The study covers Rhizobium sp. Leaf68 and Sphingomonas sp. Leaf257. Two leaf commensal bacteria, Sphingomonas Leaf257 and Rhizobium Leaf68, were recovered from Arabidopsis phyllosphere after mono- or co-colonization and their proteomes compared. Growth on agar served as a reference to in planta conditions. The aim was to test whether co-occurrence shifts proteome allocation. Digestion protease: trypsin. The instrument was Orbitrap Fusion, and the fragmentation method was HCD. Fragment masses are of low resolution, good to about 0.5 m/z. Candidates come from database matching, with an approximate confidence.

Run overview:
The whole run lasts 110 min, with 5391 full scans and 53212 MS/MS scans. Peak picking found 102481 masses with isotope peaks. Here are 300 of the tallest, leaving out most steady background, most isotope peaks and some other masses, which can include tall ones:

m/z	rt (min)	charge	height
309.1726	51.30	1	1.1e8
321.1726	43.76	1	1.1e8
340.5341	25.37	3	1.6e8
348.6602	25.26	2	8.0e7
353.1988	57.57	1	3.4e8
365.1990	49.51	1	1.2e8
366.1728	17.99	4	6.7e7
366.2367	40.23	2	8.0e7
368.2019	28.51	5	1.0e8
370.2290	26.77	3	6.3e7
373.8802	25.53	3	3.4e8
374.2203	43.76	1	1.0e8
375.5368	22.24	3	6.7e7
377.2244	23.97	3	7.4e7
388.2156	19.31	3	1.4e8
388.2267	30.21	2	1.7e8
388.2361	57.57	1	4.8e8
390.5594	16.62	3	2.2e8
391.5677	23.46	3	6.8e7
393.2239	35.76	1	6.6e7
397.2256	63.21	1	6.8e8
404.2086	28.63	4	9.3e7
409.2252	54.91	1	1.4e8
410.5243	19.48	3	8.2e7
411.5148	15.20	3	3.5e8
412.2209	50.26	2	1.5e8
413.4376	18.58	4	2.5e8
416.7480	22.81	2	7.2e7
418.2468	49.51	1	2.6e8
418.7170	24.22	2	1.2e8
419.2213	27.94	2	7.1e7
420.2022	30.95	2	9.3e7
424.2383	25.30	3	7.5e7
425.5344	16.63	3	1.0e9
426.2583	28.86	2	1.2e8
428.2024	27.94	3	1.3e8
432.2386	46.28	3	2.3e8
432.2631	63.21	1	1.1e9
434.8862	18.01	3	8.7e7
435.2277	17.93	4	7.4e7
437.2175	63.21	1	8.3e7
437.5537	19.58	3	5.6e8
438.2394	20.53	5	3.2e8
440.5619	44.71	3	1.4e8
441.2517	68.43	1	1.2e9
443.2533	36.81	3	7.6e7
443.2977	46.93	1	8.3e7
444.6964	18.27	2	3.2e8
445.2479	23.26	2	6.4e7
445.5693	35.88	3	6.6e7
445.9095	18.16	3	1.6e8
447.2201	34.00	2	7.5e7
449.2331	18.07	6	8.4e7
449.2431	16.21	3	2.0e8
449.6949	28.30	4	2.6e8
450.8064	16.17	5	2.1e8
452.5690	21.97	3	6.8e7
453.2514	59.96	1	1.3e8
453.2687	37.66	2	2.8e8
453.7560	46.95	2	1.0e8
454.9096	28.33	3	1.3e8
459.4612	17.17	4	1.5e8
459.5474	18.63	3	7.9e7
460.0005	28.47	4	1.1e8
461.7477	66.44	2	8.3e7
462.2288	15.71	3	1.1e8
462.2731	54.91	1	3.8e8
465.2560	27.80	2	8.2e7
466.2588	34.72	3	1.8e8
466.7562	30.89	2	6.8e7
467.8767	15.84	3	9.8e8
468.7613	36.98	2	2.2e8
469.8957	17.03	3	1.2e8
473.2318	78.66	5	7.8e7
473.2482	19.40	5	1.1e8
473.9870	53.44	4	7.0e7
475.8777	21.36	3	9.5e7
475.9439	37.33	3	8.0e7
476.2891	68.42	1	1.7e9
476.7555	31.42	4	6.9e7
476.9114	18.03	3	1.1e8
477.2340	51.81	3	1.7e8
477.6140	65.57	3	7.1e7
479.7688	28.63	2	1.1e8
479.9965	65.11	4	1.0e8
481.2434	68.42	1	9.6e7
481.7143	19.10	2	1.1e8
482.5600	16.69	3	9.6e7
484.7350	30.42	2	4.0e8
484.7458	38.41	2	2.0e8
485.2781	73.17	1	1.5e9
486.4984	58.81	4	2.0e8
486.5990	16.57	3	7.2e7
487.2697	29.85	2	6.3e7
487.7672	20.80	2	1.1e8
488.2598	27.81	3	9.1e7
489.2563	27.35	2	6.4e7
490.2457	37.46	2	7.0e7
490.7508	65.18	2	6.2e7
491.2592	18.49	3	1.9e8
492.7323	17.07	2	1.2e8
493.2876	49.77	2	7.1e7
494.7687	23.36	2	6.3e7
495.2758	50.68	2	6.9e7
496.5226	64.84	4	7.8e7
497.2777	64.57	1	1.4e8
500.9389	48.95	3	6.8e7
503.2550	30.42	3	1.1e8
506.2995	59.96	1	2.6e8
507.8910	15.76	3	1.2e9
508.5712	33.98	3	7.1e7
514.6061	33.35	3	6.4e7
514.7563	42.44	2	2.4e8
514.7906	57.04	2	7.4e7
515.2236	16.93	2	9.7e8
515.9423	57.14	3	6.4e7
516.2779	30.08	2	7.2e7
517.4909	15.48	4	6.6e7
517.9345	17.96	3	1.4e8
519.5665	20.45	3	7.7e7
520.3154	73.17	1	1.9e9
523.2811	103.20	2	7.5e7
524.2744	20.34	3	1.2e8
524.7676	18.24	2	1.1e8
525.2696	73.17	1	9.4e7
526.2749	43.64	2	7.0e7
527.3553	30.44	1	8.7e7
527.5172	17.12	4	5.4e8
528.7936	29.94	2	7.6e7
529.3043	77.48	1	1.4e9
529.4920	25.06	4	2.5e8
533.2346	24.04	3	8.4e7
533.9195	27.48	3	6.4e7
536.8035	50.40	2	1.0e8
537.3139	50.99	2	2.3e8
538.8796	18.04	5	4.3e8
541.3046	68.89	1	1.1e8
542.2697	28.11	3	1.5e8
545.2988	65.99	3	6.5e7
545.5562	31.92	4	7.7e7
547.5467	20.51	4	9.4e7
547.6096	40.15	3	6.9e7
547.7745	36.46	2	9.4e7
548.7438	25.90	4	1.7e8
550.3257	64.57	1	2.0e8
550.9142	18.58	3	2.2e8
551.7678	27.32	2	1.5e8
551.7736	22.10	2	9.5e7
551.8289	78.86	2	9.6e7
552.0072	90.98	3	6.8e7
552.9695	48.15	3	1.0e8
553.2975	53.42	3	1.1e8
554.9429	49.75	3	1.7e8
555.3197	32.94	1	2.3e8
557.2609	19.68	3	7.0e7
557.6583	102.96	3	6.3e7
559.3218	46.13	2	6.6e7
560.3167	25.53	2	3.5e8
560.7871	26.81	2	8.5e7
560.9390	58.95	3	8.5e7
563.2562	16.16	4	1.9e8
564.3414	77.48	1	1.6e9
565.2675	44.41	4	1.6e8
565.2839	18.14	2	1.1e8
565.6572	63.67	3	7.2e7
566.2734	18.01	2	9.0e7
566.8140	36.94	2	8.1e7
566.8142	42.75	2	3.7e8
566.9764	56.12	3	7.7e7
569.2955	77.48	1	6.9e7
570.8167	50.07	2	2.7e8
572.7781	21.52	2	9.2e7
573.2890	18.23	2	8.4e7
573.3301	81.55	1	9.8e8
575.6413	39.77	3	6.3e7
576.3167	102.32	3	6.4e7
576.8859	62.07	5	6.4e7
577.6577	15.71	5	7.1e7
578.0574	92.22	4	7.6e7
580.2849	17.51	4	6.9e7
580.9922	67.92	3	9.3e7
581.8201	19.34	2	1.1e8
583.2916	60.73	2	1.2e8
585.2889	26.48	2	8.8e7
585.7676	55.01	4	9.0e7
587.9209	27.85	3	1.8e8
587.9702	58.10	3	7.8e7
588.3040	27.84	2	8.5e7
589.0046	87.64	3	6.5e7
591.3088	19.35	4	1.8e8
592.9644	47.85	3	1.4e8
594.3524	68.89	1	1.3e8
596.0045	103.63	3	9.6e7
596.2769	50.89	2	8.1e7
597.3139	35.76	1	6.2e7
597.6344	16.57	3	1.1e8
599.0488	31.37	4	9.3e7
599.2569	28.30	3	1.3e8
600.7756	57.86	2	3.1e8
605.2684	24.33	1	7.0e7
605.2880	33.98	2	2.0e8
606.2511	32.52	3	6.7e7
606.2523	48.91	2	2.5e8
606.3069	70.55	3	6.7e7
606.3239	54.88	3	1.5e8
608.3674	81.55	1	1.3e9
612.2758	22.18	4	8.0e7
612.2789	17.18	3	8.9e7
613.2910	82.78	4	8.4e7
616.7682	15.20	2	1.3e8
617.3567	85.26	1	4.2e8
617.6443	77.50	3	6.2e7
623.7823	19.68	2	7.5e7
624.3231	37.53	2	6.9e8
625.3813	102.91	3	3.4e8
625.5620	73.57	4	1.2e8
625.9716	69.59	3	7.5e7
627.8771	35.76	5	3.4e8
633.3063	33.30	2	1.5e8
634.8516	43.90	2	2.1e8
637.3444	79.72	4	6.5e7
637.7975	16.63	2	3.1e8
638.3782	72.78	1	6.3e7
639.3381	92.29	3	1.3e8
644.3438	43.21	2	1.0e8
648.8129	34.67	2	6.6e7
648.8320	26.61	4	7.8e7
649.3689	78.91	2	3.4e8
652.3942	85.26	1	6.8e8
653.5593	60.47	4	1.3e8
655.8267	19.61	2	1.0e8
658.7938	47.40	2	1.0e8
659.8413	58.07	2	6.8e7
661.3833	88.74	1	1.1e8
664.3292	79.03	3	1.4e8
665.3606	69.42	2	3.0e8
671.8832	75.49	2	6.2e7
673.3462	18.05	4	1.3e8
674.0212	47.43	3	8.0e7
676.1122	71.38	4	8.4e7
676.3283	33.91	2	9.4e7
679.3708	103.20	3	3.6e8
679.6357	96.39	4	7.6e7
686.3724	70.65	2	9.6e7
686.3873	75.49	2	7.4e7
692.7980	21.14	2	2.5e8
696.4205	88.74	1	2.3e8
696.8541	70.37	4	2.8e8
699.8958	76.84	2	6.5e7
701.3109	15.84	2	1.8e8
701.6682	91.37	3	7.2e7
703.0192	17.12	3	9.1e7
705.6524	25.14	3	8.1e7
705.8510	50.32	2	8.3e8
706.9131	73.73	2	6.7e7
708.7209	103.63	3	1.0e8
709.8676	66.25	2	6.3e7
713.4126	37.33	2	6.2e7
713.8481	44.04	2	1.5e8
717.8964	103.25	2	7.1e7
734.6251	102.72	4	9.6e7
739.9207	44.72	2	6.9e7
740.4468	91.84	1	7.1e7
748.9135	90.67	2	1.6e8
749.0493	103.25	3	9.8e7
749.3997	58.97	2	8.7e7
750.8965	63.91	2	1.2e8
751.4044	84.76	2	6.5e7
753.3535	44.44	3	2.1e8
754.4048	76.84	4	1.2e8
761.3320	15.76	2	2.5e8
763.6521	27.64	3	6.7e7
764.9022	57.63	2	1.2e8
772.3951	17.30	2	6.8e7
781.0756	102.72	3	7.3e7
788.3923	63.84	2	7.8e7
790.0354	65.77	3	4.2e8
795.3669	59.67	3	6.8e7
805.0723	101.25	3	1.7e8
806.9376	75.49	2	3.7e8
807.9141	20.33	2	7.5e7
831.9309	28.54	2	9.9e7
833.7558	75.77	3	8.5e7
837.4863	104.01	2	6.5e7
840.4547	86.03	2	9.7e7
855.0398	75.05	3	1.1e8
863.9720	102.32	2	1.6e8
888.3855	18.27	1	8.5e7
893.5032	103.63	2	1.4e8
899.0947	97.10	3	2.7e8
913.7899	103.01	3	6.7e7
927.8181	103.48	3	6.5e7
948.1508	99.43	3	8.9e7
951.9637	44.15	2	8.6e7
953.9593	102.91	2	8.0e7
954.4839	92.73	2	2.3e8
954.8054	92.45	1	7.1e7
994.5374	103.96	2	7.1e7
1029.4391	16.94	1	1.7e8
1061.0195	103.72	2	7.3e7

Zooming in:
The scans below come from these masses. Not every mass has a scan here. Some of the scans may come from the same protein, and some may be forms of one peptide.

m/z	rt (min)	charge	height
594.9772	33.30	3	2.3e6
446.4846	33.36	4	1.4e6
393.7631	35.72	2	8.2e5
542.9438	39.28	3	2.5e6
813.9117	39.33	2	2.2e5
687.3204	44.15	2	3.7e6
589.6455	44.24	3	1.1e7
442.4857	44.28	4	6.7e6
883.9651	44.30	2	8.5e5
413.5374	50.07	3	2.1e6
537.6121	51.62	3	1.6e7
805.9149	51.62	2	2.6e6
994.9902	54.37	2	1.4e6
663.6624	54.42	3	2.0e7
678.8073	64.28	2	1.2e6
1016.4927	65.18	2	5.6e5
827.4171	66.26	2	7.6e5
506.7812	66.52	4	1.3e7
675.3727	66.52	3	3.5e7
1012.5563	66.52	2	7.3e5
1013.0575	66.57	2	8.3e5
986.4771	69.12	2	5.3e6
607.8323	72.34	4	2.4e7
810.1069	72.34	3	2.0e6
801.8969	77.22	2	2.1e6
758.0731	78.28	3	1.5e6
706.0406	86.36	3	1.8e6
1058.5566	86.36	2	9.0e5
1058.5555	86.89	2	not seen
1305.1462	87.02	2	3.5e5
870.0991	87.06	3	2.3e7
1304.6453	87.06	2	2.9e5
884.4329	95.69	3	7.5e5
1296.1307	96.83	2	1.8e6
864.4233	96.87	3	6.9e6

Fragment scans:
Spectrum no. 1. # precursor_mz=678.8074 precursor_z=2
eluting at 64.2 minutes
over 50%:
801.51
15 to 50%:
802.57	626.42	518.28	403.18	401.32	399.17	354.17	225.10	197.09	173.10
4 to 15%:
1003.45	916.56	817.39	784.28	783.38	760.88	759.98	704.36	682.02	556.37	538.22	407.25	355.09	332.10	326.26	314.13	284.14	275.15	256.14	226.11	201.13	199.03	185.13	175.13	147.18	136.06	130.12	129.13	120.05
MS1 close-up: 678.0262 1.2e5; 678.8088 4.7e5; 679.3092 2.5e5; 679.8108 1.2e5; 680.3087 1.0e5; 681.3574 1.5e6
Best hit: (-17.03)-QLESDPWDGAGAK 99%
Fragment annotation:
801.51 y8
197.09 a2
225.10 b2
401.32 y8^2
354.17 b3
802.57 y8+i
403.18 y5
518.28 y6
275.15 y3
129.13 y1-H2O
538.22 b5-H2O
201.13 y2-NH3
704.36 y7
916.56 y9
326.26 a3
147.18 y1
355.09 b3+i
783.38 y8-H2O
556.37 b5
1003.45 y10

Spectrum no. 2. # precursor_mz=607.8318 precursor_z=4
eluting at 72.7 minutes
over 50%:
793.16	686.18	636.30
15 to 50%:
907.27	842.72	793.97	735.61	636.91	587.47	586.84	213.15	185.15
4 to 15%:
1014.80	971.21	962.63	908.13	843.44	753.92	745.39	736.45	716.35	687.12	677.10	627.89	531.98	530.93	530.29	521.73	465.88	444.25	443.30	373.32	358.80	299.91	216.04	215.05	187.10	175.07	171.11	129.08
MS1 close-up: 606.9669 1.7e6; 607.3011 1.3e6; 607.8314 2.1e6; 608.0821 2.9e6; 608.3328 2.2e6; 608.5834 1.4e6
Best hit: IVSTSQEVDVVVLEVDQEKRR 99%
Fragment annotation:
793.16 y13^2
686.18 y11^2
636.30 y10^2
586.84 y9^2
842.72 y14^2
185.15 a2
907.27 y15^2
735.61 y12^2
213.15 b2
1014.80 y17^2
358.80 y5^2
745.39 b7
716.35 y5
465.88 y7^2
175.07 y1
971.21 y16^2

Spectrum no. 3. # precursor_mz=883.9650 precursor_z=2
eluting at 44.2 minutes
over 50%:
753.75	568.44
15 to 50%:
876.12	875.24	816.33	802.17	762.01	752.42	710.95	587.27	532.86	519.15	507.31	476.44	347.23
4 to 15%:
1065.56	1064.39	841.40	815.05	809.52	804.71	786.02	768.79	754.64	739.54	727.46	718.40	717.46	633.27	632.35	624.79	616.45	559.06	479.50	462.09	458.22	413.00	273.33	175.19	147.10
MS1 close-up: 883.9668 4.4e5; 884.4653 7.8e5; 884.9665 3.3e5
Best hit: RVNHPSEMIAIGDTVK 99%
Fragment annotation:
568.44 b10^2
875.24 p-H2O^2
519.15 y5
476.44 b8^2
816.33 y8
347.23 y3
532.86 b9^2
507.31 b4
710.95 b13^2
587.27 b5-NH3
147.10 y1
632.35 y6
624.79 b11^2
1064.39 b9

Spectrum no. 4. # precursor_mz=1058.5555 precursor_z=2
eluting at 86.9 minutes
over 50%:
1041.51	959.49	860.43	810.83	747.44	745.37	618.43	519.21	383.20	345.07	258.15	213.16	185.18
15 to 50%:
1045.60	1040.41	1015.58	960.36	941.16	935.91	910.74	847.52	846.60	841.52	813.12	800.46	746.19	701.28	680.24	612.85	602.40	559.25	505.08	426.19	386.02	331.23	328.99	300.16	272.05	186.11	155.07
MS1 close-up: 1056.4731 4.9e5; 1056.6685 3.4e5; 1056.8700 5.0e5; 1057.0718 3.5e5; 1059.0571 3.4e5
Best hit: IVSTSQEVDVVVLEVDQEK 90%
Fragment annotation:
959.49 y8 or b9
747.44 y6
185.18 a2
213.16 b2
519.21 y4
860.43 y7
618.43 y5
383.20 b4-H2O
745.37 b7
300.16 b3

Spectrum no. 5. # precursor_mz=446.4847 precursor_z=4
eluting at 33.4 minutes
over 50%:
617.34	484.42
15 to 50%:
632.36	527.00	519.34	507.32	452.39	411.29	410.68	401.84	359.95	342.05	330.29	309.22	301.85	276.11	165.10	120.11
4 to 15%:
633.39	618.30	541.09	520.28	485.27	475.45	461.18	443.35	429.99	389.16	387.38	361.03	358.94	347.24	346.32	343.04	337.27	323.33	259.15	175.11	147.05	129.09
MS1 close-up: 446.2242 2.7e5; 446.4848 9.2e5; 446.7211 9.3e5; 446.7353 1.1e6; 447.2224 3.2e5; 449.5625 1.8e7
Compared with scan 3, the neutral mass is about 15.99 Da heavier. Recurring here: scan 3's b4, y1, y5 and y6. Moved by the same mass, divided by the ion's charge: scan 3's b8^2 to 484.42, b9^2 to 541.09.
Best hit: RVNHPSEM(+15.99)IAIGDTVK 99%
Fragment annotation:
484.42 b8^2
410.68 b7^2
507.32 b4
632.36 y6
519.34 y5
541.09 b9^2
346.32 b6^2
633.39 y6+i
147.05 y1

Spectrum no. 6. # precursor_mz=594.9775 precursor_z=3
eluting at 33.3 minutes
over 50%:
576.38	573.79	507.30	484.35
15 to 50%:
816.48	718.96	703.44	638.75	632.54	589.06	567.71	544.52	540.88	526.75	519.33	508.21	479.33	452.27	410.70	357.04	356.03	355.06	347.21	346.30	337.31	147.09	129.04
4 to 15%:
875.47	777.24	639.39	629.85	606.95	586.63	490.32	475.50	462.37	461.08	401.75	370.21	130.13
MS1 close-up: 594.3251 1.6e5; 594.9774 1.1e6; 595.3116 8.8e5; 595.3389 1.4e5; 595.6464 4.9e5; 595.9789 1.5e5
Same neutral mass as scan 5, in a different charge state and at about the same time. Recurring here: scan 5's b4, b6^2, b7^2, b8^2, b9^2, y1 and y5.
Best hit: RVNHPSEM(+15.99)IAIGDTVK 99%
Fragment annotation:
507.30 b4
484.35 b8^2
576.38 b10^2
703.44 y7
540.88 b9^2
632.54 y6 or b11^2
519.33 y5
638.75 y12^2
147.09 y1
589.06 p-H2O^3
410.70 b7^2
816.48 y8
718.96 b13^2
346.30 b6^2
347.21 y3
508.21 b4+i
370.21 b3
629.85 y12-H2O^2
462.37 y4
490.32 b4-NH3

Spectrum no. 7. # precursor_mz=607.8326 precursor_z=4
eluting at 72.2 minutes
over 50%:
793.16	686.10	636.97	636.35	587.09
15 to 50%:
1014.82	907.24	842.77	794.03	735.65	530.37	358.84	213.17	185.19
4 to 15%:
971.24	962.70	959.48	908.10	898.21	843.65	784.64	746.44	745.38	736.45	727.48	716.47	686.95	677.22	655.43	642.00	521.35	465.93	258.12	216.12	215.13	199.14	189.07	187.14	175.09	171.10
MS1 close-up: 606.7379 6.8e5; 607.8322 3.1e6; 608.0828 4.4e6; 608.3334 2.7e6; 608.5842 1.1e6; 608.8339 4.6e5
Same precursor as scan 2 and at about the same time. Recurring here: that scan's y10^2, y11^2, y12^2, y13^2, y14^2, y15^2, y16^2 and y17^2.
Best hit: IVSTSQEVDVVVLEVDQEKRR 99%
Fragment annotation:
793.16 y13^2
686.10 y11^2
587.09 y9^2
636.35 y10^2
842.77 y14^2
907.24 y15^2
185.19 a2
735.65 y12^2
358.84 y5^2
213.17 b2
1014.82 y17^2
465.93 y7^2
745.38 b7
716.47 y5
175.09 y1
971.24 y16^2
959.48 b9
898.21 y15-H2O^2
746.44 b7+i

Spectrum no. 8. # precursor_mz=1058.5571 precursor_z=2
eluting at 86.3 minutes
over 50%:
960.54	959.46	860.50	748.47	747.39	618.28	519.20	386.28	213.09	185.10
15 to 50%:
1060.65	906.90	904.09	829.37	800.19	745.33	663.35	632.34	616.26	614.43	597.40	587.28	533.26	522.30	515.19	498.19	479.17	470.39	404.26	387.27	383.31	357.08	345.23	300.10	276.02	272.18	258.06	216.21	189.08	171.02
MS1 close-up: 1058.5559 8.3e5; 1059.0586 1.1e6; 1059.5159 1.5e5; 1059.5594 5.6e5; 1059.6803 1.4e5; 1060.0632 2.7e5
Same precursor as scan 4. Recurring here: scan 4's b2, b3, b7, y4, y5, y6 and y7.
Best hit: IVSTSQEVDVVVLEVDQEK 99%
Fragment annotation:
959.46 y8 or b9
747.39 y6
519.20 y4
213.09 b2
185.10 a2
860.50 y7
618.28 y5
616.26 b6
404.26 y3
745.33 b7
272.18 a3
300.10 b3
276.02 y2
383.31 b4-H2O

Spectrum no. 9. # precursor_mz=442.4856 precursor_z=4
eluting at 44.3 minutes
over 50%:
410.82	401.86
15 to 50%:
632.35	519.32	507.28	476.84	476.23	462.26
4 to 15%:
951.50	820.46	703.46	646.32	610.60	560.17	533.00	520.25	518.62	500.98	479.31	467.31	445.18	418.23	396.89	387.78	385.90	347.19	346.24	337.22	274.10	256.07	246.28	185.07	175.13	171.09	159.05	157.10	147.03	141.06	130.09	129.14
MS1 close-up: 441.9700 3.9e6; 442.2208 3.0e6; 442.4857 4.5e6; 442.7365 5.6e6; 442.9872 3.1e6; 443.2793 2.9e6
The same neutral mass as scan 3, at another charge and at about the same time. Recurring here: that scan's b4, b8^2, b9^2, y1, y3, y5 and y6.
Best hit: RVNHPSEMIAIGDTVK 99%
Fragment annotation:
410.82 b7^2
401.86 b7-H2O^2
519.32 y5
476.23 b8^2
507.28 b4
462.26 y4
632.35 y6
346.24 b6^2
337.22 b6-H2O^2
703.46 y7
129.14 a1 or y1-H2O
347.19 y3
533.00 b9^2
479.31 a4
951.50 b8
445.18 y4-NH3
820.46 b7
467.31 b8-H2O^2
520.25 y5+i
256.07 b2
147.03 y1
246.28 y2

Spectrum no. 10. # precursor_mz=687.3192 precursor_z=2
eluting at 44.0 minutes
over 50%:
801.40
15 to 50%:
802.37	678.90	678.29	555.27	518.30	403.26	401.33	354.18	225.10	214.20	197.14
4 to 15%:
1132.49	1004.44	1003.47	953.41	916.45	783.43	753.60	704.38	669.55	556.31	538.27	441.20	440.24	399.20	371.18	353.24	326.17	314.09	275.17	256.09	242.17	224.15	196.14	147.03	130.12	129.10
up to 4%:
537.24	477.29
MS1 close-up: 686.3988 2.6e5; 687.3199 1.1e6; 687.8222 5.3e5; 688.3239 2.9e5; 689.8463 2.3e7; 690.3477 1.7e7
Against scan 1, this peptide measures about 17.02 Da heavier. Shared peaks include that scan's y3, y5, y6, y7, y8, y8^2, y9 and y10. Shifted by that mass: scan 1's b2 to 242.17, b3 to 371.18.
Best hit: QLESDPWDGAGAK 99%
Fragment annotation:
801.40 y8
678.29 p-H2O^2
555.27 b5-H2O
403.26 y5
401.33 y8^2
214.20 a2
802.37 y8+i
225.10 b2-NH3
354.18 b3-NH3
518.30 y6
224.15 b2-H2O
1003.47 y10
242.17 b2
704.38 y7
275.17 y3
916.45 y9
353.24 b3-H2O
129.10 y1-H2O
371.18 b3
147.03 y1
1132.49 y11
440.24 b4-H2O
953.41 b8-H2O
783.43 y8-H2O
1004.44 y10+i

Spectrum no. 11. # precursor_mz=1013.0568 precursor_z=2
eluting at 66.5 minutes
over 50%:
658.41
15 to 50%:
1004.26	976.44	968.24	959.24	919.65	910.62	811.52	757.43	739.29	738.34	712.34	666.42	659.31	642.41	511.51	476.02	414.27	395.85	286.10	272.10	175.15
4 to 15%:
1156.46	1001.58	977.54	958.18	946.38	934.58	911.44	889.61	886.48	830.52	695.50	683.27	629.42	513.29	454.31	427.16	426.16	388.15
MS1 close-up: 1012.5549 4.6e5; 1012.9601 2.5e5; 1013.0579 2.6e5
Best hit: KGEVVQAVVLDIDPEKER picked at isotope +1 99%
Fragment annotation:
658.41 y5
659.31 y5+i
175.15 y1
286.10 y2-H2O
811.52 b8
414.27 b4
910.62 b9
712.34 b7
886.48 y7
513.29 b5
695.50 b7-NH3
911.44 b9+i
1001.58 y8

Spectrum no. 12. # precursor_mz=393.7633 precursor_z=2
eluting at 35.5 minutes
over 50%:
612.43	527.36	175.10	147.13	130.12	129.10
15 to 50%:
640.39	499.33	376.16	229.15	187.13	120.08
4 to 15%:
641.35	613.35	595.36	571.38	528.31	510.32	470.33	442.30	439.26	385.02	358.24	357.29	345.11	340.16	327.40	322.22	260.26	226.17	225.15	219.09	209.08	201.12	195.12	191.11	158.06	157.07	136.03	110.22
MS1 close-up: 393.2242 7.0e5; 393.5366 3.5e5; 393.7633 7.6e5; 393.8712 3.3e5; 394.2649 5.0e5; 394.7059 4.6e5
Best hit: RISLGLK 70%
Fragment annotation:
527.36 b5
147.13 y1
129.10 a1
640.39 b6
499.33 y5-H2O or a5
357.29 b3
510.32 b5-NH3
528.31 b5+i
340.16 b3-NH3
470.33 b4
385.02 p-H2O^2
641.35 b6+i
260.26 y2

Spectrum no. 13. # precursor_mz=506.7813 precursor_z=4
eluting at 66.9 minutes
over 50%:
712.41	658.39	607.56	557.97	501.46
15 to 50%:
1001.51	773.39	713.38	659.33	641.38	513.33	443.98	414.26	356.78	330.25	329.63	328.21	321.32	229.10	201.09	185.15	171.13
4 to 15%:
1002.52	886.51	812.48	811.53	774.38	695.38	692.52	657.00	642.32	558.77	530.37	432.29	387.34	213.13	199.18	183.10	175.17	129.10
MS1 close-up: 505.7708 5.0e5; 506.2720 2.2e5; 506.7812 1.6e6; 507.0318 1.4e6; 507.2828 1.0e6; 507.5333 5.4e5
Best hit: KGEVVQAVVLDIDPEKER 99%
Fragment annotation:
658.39 y5
557.97 y9^2
501.46 y8^2
607.56 y10^2
712.41 b7
513.33 b5
329.63 y5^2
641.38 b6
443.98 y7^2
659.33 y5+i
414.26 b4
773.39 y6
1001.51 y8
321.32 b6^2
713.38 b7+i
356.78 b7^2
657.00 y11^2
387.34 y6^2
811.53 b8
432.29 y3
774.38 y6+i
1002.52 y8+i
886.51 y7
175.17 y1
692.52 y12^2
695.38 b7-NH3
642.32 b6+i

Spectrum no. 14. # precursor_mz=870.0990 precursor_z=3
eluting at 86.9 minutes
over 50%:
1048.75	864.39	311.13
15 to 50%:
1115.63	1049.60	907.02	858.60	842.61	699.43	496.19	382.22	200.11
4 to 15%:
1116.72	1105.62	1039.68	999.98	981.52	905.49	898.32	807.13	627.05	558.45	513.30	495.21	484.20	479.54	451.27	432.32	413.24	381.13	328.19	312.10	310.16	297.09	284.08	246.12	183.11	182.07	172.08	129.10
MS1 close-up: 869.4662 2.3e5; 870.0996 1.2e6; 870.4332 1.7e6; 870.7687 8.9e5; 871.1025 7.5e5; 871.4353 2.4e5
Best hit: QAQANPWEAFAAAHPIGSTVEGEVK 99%
Fragment annotation:
1048.75 y20^2
864.39 p-H2O^3
311.13 b3-NH3
907.02 y18^2
1115.63 y11
200.11 b2
842.61 y17^2
699.43 y20^3
382.22 b4-NH3
496.19 b5-NH3
183.11 b2-NH3
495.21 b5-H2O
999.98 y19^2
1105.62 y21^2
328.19 b3
627.05 y12^2
807.13 y16^2
246.12 y2
310.16 b3-H2O
381.13 b4-H2O or y7^2
432.32 y4
1116.72 y11+i
172.08 a2
558.45 y11^2
1039.68 y20-H2O^2
129.10 y1-H2O
513.30 b5
905.49 y9
182.07 b2-H2O

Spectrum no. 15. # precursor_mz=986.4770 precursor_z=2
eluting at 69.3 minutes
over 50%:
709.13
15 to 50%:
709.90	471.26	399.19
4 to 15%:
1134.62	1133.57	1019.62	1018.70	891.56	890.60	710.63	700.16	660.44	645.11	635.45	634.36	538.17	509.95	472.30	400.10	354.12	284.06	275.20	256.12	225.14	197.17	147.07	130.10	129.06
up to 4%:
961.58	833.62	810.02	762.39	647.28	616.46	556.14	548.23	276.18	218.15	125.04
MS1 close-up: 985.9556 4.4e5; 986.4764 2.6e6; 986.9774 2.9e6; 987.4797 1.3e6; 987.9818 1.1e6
Compared with scan 1, the neutral mass is about 615.34 Da heavier. Recurring here: that scan's b2, b3, b5, y1 and y3. Shifted by that mass, divided by the ion's charge: that scan's y5 to 1018.70 (y11 here), y6 to 1133.57 (y12 here), y8^2 to 709.13 (y14^2 here).
Best hit: (-17.03)-QLESDPWDGAGAKYPVGAK 99%
Fragment annotation:
709.13 y14^2
471.26 y5
1018.70 y11
275.20 y3
634.36 y6
354.12 b3
147.07 y1
225.14 b2
890.60 y9
472.30 y5+i
197.17 a2
660.44 y13^2
130.10 y1-NH3
129.06 y1-H2O
635.45 y6+i
509.95 y11^2
1133.57 y12
538.17 b5-H2O
810.02 y16^2
833.62 y8
556.14 b5
616.46 y6-H2O
218.15 y2
961.58 y10
762.39 y7

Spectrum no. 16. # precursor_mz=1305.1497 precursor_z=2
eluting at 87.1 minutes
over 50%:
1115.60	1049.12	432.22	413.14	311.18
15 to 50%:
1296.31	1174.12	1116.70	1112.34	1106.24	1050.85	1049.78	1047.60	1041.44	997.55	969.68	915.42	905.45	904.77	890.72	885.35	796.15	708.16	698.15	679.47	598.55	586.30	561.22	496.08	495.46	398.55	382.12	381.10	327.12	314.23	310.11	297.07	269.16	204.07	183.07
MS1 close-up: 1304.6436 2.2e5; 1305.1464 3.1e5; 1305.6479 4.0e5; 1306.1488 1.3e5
Best hit: QAQANPWEAFAAAHPIGSTVEGEVK picked at isotope +1 90%
Fragment annotation:
1115.60 y11
311.18 b3-NH3
432.22 y4
1116.70 y11+i
905.45 y9
183.07 b2-NH3
310.11 b3-H2O
561.22 y5
382.12 b4-NH3
381.10 b4-H2O
698.15 y14^2

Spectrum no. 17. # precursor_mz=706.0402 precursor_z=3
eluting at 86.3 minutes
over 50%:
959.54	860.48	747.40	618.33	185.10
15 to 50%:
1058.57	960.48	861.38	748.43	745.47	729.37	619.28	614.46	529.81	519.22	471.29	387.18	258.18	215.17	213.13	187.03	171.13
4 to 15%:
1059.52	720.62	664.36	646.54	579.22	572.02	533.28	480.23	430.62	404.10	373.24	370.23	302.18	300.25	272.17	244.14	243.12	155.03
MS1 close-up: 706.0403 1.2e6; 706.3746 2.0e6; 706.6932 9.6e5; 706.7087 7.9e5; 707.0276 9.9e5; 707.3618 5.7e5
Same neutral mass as scan 8, at another charge and at about the same time. Shared peaks include that scan's b2, b3, b7, y3, y4, y5, y6 and y7.
Best hit: IVSTSQEVDVVVLEVDQEK 99%
Fragment annotation:
959.54 y8 or b9
747.40 y6
860.48 y7
618.33 y5
185.10 a2
519.22 y4
213.13 b2
1058.57 y9 or b10
748.43 y6+i
529.81 y9^2 or b10^2
729.37 y6-H2O
861.38 y7+i
387.18 y3-NH3
745.47 b7
619.28 y5+i
258.18 y2-H2O
579.22 y10^2 or b11^2
404.10 y3
300.25 b3
373.24 a4 or b7^2
480.23 b9^2 or y8^2
272.17 a3

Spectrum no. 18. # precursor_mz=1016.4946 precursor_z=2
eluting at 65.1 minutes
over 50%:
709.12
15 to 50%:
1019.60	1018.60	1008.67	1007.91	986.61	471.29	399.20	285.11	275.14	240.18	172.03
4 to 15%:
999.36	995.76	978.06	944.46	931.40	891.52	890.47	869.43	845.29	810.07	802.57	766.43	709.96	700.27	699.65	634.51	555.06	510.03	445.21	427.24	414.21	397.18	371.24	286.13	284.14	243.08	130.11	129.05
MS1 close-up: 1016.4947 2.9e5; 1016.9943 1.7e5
Compared with scan 15, the neutral mass is about 60.04 Da heavier. Shared peaks include scan 15's y3, y5, y6, y9, y11, y11^2, y14^2 and y16^2. Moved by the same mass: that scan's b2 to 285.11, b3 to 414.21.
Best hit: (+43.01)-QLESDPWDGAGAKYPVGAK 90%
Fragment annotation:
709.12 y14^2
471.29 y5
172.03 b1
1018.60 y11
285.11 b2
275.14 y3
1019.60 y11+i
634.51 y6
890.47 y9
810.07 y16^2
414.21 b3
129.05 y1-H2O
766.43 y15^2
944.46 y10-NH3
510.03 y11^2
891.52 y9+i
397.18 b3-NH3

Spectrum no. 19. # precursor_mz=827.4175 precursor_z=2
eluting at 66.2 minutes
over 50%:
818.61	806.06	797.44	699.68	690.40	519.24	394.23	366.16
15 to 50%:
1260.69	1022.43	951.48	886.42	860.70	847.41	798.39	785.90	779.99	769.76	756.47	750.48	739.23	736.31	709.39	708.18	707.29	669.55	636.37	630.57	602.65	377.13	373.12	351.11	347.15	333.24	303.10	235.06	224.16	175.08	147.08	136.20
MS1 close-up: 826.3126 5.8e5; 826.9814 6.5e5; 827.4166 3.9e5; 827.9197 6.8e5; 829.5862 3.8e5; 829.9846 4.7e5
Relative to scan 9, the neutral mass is about 113.09 Da lighter. Recurring here: that scan's y1, y3 and y5. Shifted by that mass: that scan's b4 to 394.23 (b3 here), b7 to 707.29 (b6 here).
Best hit: (+43.01)-VNHPSEMIAIGDTVK 80%
Fragment annotation:
394.23 b3
366.16 a3
818.61 p-H2O^2
699.68 y13^2
519.24 y5
756.47 y14^2
707.29 b6
951.48 b8
1022.43 b9
1260.69 y12
147.08 y1
347.15 y3
377.13 b3-NH3

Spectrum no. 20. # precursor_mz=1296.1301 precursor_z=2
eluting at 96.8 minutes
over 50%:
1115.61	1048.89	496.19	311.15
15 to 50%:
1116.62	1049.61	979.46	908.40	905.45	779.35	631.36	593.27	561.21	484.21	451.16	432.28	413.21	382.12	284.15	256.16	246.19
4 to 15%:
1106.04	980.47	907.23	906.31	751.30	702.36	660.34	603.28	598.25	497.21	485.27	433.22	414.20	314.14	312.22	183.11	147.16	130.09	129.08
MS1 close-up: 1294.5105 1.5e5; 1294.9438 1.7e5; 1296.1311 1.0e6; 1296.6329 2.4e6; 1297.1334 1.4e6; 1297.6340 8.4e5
Compared with scan 14, the neutral mass is about 17.03 Da lighter. The peaks in common include scan 14's y2, y4, y9, y11, y20^2 and y21^2. Moved by the same mass: that scan's b2 to 183.11, b3 to 311.15, b5 to 496.19.
Best hit: (-17.03)-QAQANPWEAFAAAHPIGSTVEGEVK 99%
Fragment annotation:
1048.89 y20^2
311.15 b3
496.19 b5
1115.61 y11
382.12 b4
1116.62 y11+i
432.28 y4
979.46 b9
905.45 y9
908.40 b8
246.19 y2
593.27 b6
779.35 b7
561.21 y5
497.21 b5+i
1106.04 y21^2
147.16 y1
183.11 b2
980.47 b9+i
129.08 y1-H2O
906.31 y9+i
433.22 y4+i
660.34 y6
751.30 a7

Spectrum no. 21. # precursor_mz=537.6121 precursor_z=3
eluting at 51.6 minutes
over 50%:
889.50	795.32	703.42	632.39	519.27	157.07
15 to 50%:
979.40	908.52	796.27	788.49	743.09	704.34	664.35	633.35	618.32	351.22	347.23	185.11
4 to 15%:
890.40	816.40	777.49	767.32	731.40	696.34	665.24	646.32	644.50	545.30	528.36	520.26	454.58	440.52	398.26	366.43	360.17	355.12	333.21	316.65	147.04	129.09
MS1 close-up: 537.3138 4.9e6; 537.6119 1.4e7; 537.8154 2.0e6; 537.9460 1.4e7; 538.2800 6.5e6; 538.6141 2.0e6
Against scan 9, this peptide measures about 156.10 Da lighter. The peaks in common include scan 9's y1, y3, y5, y6 and y7. Shifted by that mass, divided by the ion's charge: scan 9's b4 to 351.22 (b3 here), b7 to 664.35 (b6 here), b8 to 795.32 (b7 here), b8^2 to 398.26 (b7^2 here).
Best hit: VNHPSEMIAIGDTVK 99%
Fragment annotation:
703.42 y7
519.27 y5
795.32 b7
632.39 y6
351.22 b3
664.35 b6
979.40 b9
796.27 b7+i
704.34 y7+i
908.52 b8
347.23 y3
633.35 y6+i
147.04 y1
129.09 y1-H2O
520.26 y5+i
816.40 y8
316.65 y6^2
398.26 b7^2
665.24 b6+i
646.32 b6-H2O

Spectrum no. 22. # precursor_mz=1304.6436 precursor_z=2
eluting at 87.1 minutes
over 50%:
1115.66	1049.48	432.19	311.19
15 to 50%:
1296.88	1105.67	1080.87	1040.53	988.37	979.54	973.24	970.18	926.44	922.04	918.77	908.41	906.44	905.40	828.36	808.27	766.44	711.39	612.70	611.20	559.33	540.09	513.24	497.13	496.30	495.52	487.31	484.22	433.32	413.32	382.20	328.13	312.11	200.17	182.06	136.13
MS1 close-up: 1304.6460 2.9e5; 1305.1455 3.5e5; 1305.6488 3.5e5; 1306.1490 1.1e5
The same neutral mass as scan 14, at another charge and at about the same time. The peaks in common include that scan's b2, b3, b5, y4, y9, y11 and y21^2.
Best hit: QAQANPWEAFAAAHPIGSTVEGEVK 90%
Fragment annotation:
311.19 b3-NH3
432.19 y4
1115.66 y11
1105.67 y21^2
908.41 b8-NH3
328.13 b3
979.54 b9-NH3
200.17 b2
513.24 b5
182.06 b2-H2O
382.20 b4-NH3
905.40 y9
433.32 y4+i

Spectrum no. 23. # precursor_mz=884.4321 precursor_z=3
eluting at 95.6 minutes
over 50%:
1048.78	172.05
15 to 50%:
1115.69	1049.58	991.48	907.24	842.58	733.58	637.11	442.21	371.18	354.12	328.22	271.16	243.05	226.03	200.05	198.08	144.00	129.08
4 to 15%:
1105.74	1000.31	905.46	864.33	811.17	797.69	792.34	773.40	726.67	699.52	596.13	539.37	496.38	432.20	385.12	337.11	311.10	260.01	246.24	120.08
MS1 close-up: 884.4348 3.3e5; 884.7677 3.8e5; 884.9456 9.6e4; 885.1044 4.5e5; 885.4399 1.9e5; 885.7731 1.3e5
Against scan 14, this peptide measures about 43.00 Da heavier. Shared peaks include scan 14's y9, y11, y17^2, y18^2, y19^2, y20^2, y20^3 and y21^2. Moved by the same mass: scan 14's b2 to 243.05, b3 to 371.18.
Best hit: (+43.01)-QAQANPWEAFAAAHPIGSTVEGEVK 90%
Fragment annotation:
1048.78 y20^2
172.05 b1
243.05 b2
1115.69 y11
907.24 y18^2
371.18 b3
354.12 b3-NH3
442.21 b4
144.00 a1
129.08 y1-H2O
842.58 y17^2
733.58 y15^2
226.03 b2-NH3
1105.74 y21^2
120.08 immonium F
432.20 y4
246.24 y2
1000.31 y19^2
905.46 y9
699.52 y20^3

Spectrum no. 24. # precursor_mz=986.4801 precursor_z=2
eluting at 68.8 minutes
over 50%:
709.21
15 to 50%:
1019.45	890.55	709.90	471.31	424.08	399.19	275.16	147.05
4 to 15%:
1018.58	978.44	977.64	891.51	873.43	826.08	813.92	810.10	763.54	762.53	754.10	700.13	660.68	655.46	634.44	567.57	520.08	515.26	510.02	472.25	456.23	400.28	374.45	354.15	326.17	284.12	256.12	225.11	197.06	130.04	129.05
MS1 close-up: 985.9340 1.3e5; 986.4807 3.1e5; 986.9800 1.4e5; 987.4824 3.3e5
Same precursor as scan 15 and at about the same time. Shared peaks include scan 15's y5, y6, y7, y9, y11, y11^2, y14^2 and y16^2.
Best hit: (-17.03)-QLESDPWDGAGAKYPVGAK 99%
Fragment annotation:
709.21 y14^2
471.31 y5
424.08 b4-NH3
890.55 y9
275.16 y3
147.05 y1
1018.58 y11
634.44 y6
354.15 b3
762.53 y7
197.06 a2
129.05 y1-H2O
472.25 y5+i
510.02 y11^2
810.10 y16^2
891.51 y9+i
225.11 b2
567.57 y12^2
374.45 y4
873.43 y9-NH3
977.64 p-H2O^2
326.17 a3
763.54 y7+i

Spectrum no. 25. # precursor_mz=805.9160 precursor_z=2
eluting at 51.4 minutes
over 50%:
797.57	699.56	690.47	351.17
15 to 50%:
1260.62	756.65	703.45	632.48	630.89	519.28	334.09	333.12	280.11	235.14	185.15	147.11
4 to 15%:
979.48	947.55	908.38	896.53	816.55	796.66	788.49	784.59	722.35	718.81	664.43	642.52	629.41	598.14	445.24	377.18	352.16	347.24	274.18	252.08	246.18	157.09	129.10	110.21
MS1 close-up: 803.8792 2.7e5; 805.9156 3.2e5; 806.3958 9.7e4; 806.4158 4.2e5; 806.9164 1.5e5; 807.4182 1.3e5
Same neutral mass as scan 21, at another charge and at about the same time. Shared peaks include that scan's b8, b9, y1, y3, y5, y6, y7 and y8.
Best hit: VNHPSEMIAIGDTVK 99%
Fragment annotation:
351.17 b3
690.47 y13-H2O^2
699.56 y13^2
333.12 b3-H2O
519.28 y5
1260.62 y12
630.89 y12^2
147.11 y1
703.45 y7
756.65 y14^2
632.48 y6
129.10 y1-H2O
110.21 immonium H
947.55 y9
352.16 b3+i
979.48 b9
908.38 b8
347.24 y3
445.24 y4-NH3
246.18 y2
816.55 y8
664.43 b6

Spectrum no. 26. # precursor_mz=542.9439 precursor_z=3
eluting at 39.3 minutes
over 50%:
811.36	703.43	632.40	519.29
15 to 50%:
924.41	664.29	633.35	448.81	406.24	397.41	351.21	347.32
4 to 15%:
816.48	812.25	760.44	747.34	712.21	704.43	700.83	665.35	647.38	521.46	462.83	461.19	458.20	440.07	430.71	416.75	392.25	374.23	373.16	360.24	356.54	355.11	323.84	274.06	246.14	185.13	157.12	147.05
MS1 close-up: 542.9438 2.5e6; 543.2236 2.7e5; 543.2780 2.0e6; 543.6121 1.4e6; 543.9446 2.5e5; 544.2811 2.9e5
Compared with scan 25, this peptide measures about 15.99 Da heavier. The peaks in common include scan 25's b6, y1, y2, y3, y5, y6, y7 and y8. Shifted by that mass: that scan's b8 to 924.41.
Best hit: VNHPSEM(+15.99)IAIGDTVK 99%
Fragment annotation:
632.40 y6
519.29 y5
703.43 y7
811.36 b7
406.24 b7^2
664.29 b6
397.41 b7-H2O^2
347.32 y3
351.21 b3
633.35 y6+i
924.41 b8
647.38 b6-NH3
816.48 y8
462.83 b8^2
704.43 y7+i
812.25 b7+i
246.14 y2
665.35 b6+i
147.05 y1

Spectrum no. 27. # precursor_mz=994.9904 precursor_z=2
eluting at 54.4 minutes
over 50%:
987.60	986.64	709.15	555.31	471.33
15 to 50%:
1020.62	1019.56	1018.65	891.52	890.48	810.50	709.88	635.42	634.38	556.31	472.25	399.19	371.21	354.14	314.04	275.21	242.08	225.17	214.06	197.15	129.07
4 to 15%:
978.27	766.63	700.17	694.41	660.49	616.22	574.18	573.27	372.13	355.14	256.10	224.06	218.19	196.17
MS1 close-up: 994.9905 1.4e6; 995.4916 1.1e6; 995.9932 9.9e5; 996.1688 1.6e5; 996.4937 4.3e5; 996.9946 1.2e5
Against scan 24, the neutral mass is about 17.02 Da heavier. Shared peaks include scan 24's y3, y5, y6, y9, y11 and y14^2. Shifted by that mass: scan 24's b2 to 242.08, b3 to 371.21.
Best hit: QLESDPWDGAGAKYPVGAK 99%
Fragment annotation:
709.15 y14^2
471.33 y5
555.31 b5-H2O
275.21 y3
1018.65 y11
214.06 a2
242.08 b2
634.38 y6
354.14 b3-NH3
472.25 y5+i
890.48 y9
225.17 b2-NH3
371.21 b3
891.52 y9+i
573.27 b5
660.49 y13^2
766.63 y15^2
224.06 b2-H2O
218.19 y2

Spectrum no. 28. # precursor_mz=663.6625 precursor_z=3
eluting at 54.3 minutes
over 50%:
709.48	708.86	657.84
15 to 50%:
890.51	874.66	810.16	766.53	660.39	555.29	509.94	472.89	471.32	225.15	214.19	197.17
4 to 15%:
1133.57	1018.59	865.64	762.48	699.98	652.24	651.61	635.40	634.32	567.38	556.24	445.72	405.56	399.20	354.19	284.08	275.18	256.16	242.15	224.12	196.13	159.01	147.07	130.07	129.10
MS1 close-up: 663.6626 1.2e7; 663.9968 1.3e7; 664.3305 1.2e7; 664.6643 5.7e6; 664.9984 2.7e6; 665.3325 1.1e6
The same neutral mass as scan 27, at another charge and at about the same time. The peaks in common include that scan's y3, y5, y6, y9, y11, y13^2, y14^2 and y15^2.
Best hit: QLESDPWDGAGAKYPVGAK 99%
Fragment annotation:
708.86 y14^2
657.84 p-H2O^3
509.94 y11^2
555.29 b5-H2O
810.16 y16^2
472.89 y14^3 or y10-NH3^2
874.66 y17^2
225.15 b2-NH3
766.53 y15^2
214.19 a2
890.51 y9
471.32 y5
660.39 y13^2
634.32 y6
1018.59 y11
129.10 y1-H2O
567.38 y12^2
275.18 y3
865.64 y17-H2O^2
354.19 b3-NH3
762.48 y7
224.12 b2-H2O
699.98 y14-H2O^2
652.24 b6-H2O
1133.57 y12
147.07 y1
445.72 y9^2
242.15 b2
159.01 immonium W
635.40 y6+i

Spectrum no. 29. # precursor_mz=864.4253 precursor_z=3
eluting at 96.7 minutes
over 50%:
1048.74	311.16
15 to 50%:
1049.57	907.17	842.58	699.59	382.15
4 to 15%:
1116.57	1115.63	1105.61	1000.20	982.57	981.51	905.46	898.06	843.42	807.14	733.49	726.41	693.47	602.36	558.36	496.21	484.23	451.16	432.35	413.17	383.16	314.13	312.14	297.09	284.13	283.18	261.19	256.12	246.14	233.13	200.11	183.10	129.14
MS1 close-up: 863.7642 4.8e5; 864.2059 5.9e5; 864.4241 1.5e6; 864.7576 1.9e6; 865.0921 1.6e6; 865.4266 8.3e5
Same neutral mass as scan 20, at another charge and at about the same time. Shared peaks include scan 20's b4, b5, y2, y4, y9, y11, y20^2 and y21^2.
Best hit: (-17.03)-QAQANPWEAFAAAHPIGSTVEGEVK 99%
Fragment annotation:
311.16 b3
1048.74 y20^2
382.15 b4
907.17 y18^2 or b18-H2O^2
842.58 y17^2
699.59 y20^3
1115.63 y11
183.10 b2
1000.20 y19^2
496.21 b5
807.14 y16^2
733.49 y15^2
432.35 y4
129.14 y1-H2O
905.46 y9
1105.61 y21^2
383.16 b4+i
283.18 a3
246.14 y2
1116.57 y11+i
898.06 y18-H2O^2
558.36 y11^2

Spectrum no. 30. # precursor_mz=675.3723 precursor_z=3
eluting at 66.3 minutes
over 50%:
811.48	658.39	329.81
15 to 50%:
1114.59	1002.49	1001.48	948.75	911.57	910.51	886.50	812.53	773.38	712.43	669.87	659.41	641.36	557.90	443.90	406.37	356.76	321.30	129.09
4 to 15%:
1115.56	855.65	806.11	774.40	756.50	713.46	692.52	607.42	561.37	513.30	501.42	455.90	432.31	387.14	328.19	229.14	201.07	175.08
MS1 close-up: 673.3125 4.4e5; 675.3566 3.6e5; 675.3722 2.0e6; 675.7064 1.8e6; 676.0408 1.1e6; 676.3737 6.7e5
Same neutral mass as scan 13, at another charge. The peaks in common include scan 13's y6^2, y7, y7^2, y8, y8^2, y9^2, y10^2 and y12^2.
Best hit: KGEVVQAVVLDIDPEKER 99%
Fragment annotation:
658.39 y5
329.81 y5^2
811.48 b8
712.43 b7
659.41 y5+i
1001.48 y8
910.51 b9
773.38 y6
557.90 y9^2
356.76 b7^2
406.37 b8^2
812.53 b8+i
443.90 y7^2
1114.59 y9
886.50 y7
1002.49 y8+i
911.57 b9+i
948.75 y17^2
321.30 b6^2
641.36 b6
455.90 b9^2
774.40 y6+i
713.46 b7+i
387.14 y6^2
513.30 b5
432.31 y3
501.42 y8^2
607.42 y10^2
756.50 y13^2
175.08 y1
806.11 y14^2
1115.56 y9+i
692.52 y12^2
561.37 y4
855.65 y15^2

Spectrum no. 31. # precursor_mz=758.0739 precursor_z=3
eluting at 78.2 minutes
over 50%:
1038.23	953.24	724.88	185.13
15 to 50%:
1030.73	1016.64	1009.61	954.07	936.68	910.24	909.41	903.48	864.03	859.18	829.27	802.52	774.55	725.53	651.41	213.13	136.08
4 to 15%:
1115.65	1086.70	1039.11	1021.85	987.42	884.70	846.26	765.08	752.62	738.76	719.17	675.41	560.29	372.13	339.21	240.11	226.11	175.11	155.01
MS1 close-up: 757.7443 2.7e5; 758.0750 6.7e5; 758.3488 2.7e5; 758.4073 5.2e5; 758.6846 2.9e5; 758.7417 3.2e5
Against scan 2, the neutral mass is about 156.10 Da lighter. Recurring here: scan 2's b2 and y1. Moved by the same mass, divided by the ion's charge: scan 2's y5 to 560.29 (y4 here), y15^2 to 829.27 (y14^2 here), y17^2 to 936.68 (y16^2 here).
Best hit: IVSTSQEVDVVVLEVDQEKR 99%
Fragment annotation:
185.13 a2
1030.73 y18^2
213.13 b2
936.68 y16^2
829.27 y14^2
1016.64 y8
774.55 y6
903.48 y7
175.11 y1
987.42 y17^2
560.29 y4
1115.65 y9
675.41 y5

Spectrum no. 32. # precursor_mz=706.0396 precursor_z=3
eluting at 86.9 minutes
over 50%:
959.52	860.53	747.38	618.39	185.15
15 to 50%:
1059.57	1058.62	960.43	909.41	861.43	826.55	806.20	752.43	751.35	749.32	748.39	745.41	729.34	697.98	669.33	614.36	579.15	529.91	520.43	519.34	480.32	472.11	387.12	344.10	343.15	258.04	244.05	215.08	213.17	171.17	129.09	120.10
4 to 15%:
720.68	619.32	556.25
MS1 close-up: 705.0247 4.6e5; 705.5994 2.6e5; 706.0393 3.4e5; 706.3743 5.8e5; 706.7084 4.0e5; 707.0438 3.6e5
Same neutral mass as scan 4, at another charge and at about the same time. Shared peaks include that scan's b2, b7, y4, y5, y6 and y7.
Best hit: IVSTSQEVDVVVLEVDQEK 99%
Fragment annotation:
747.38 y6
959.52 y8 or b9
860.53 y7
185.15 a2
618.39 y5
213.17 b2
529.91 y9^2 or b10^2
1058.62 y9 or b10
748.39 y6+i
519.34 y4
861.43 y7+i
909.41 y16^2
745.41 b7
480.32 b9^2 or y8^2
826.55 b8-H2O
729.34 y6-H2O
751.35 y13^2
579.15 b11^2 or y10^2
806.20 y14-H2O^2
619.32 y5+i

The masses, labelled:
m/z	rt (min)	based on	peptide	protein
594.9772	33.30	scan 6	RVNHPSEM(+15.99)IAIGDTVK	rpsA
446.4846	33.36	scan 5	RVNHPSEM(+15.99)IAIGDTVK	rpsA
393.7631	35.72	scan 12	RISLGLK (uncertain)	rpsA, if the peptide is right
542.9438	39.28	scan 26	VNHPSEM(+15.99)IAIGDTVK	rpsA
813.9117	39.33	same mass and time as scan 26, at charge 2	VNHPSEM(+15.99)IAIGDTVK	rpsA
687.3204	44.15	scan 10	QLESDPWDGAGAK	rpsA
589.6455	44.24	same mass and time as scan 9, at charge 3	RVNHPSEMIAIGDTVK	rpsA
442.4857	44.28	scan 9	RVNHPSEMIAIGDTVK	rpsA
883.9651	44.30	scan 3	RVNHPSEMIAIGDTVK	rpsA
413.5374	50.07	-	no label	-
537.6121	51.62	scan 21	VNHPSEMIAIGDTVK	rpsA
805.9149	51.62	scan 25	VNHPSEMIAIGDTVK	rpsA
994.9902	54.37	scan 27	QLESDPWDGAGAKYPVGAK	rpsA
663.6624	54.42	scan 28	QLESDPWDGAGAKYPVGAK	rpsA
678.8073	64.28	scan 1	(-17.03)-QLESDPWDGAGAK	rpsA
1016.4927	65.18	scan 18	(+43.01)-QLESDPWDGAGAKYPVGAK	rpsA
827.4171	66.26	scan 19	(+43.01)-VNHPSEMIAIGDTVK (uncertain)	rpsA, if the peptide is right
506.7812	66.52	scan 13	KGEVVQAVVLDIDPEKER	rpsA
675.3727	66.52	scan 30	KGEVVQAVVLDIDPEKER	rpsA
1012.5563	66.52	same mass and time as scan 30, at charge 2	KGEVVQAVVLDIDPEKER	rpsA
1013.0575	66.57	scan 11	KGEVVQAVVLDIDPEKER picked at isotope +1	rpsA
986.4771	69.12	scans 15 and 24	(-17.03)-QLESDPWDGAGAKYPVGAK	rpsA
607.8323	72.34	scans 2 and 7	IVSTSQEVDVVVLEVDQEKRR	rpsA
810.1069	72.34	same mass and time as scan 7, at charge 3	IVSTSQEVDVVVLEVDQEKRR	rpsA
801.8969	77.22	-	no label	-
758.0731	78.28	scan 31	IVSTSQEVDVVVLEVDQEKR	rpsA
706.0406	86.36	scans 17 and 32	IVSTSQEVDVVVLEVDQEK	rpsA
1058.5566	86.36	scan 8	IVSTSQEVDVVVLEVDQEK	rpsA
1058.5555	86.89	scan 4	IVSTSQEVDVVVLEVDQEK	rpsA
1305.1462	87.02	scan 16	QAQANPWEAFAAAHPIGSTVEGEVK picked at isotope +1	rpsA
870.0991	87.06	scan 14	QAQANPWEAFAAAHPIGSTVEGEVK	rpsA
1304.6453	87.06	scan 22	QAQANPWEAFAAAHPIGSTVEGEVK	rpsA
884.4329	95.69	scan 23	(+43.01)-QAQANPWEAFAAAHPIGSTVEGEVK	rpsA
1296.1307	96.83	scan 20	(-17.03)-QAQANPWEAFAAAHPIGSTVEGEVK	rpsA
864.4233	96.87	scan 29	(-17.03)-QAQANPWEAFAAAHPIGSTVEGEVK	rpsA

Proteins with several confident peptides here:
- Scans 1, 2, 3, 4, 5, 6, 7, 8, 9, 10, 11, 13, 14, 15, 16, 17, 18, 20, 21, 22, 23, 24, 25, 26, 27, 28, 29, 30, 31 and 32: 9 peptides of 30S ribosomal protein S1 (rpsA, A0A147J5T8, Sphingomonas sanguinis). These scans cover residues 234-249, 268-286, 328-348, 355-379 and 418-435 of its 569 residues. Scans 12 and 19 may belong here too.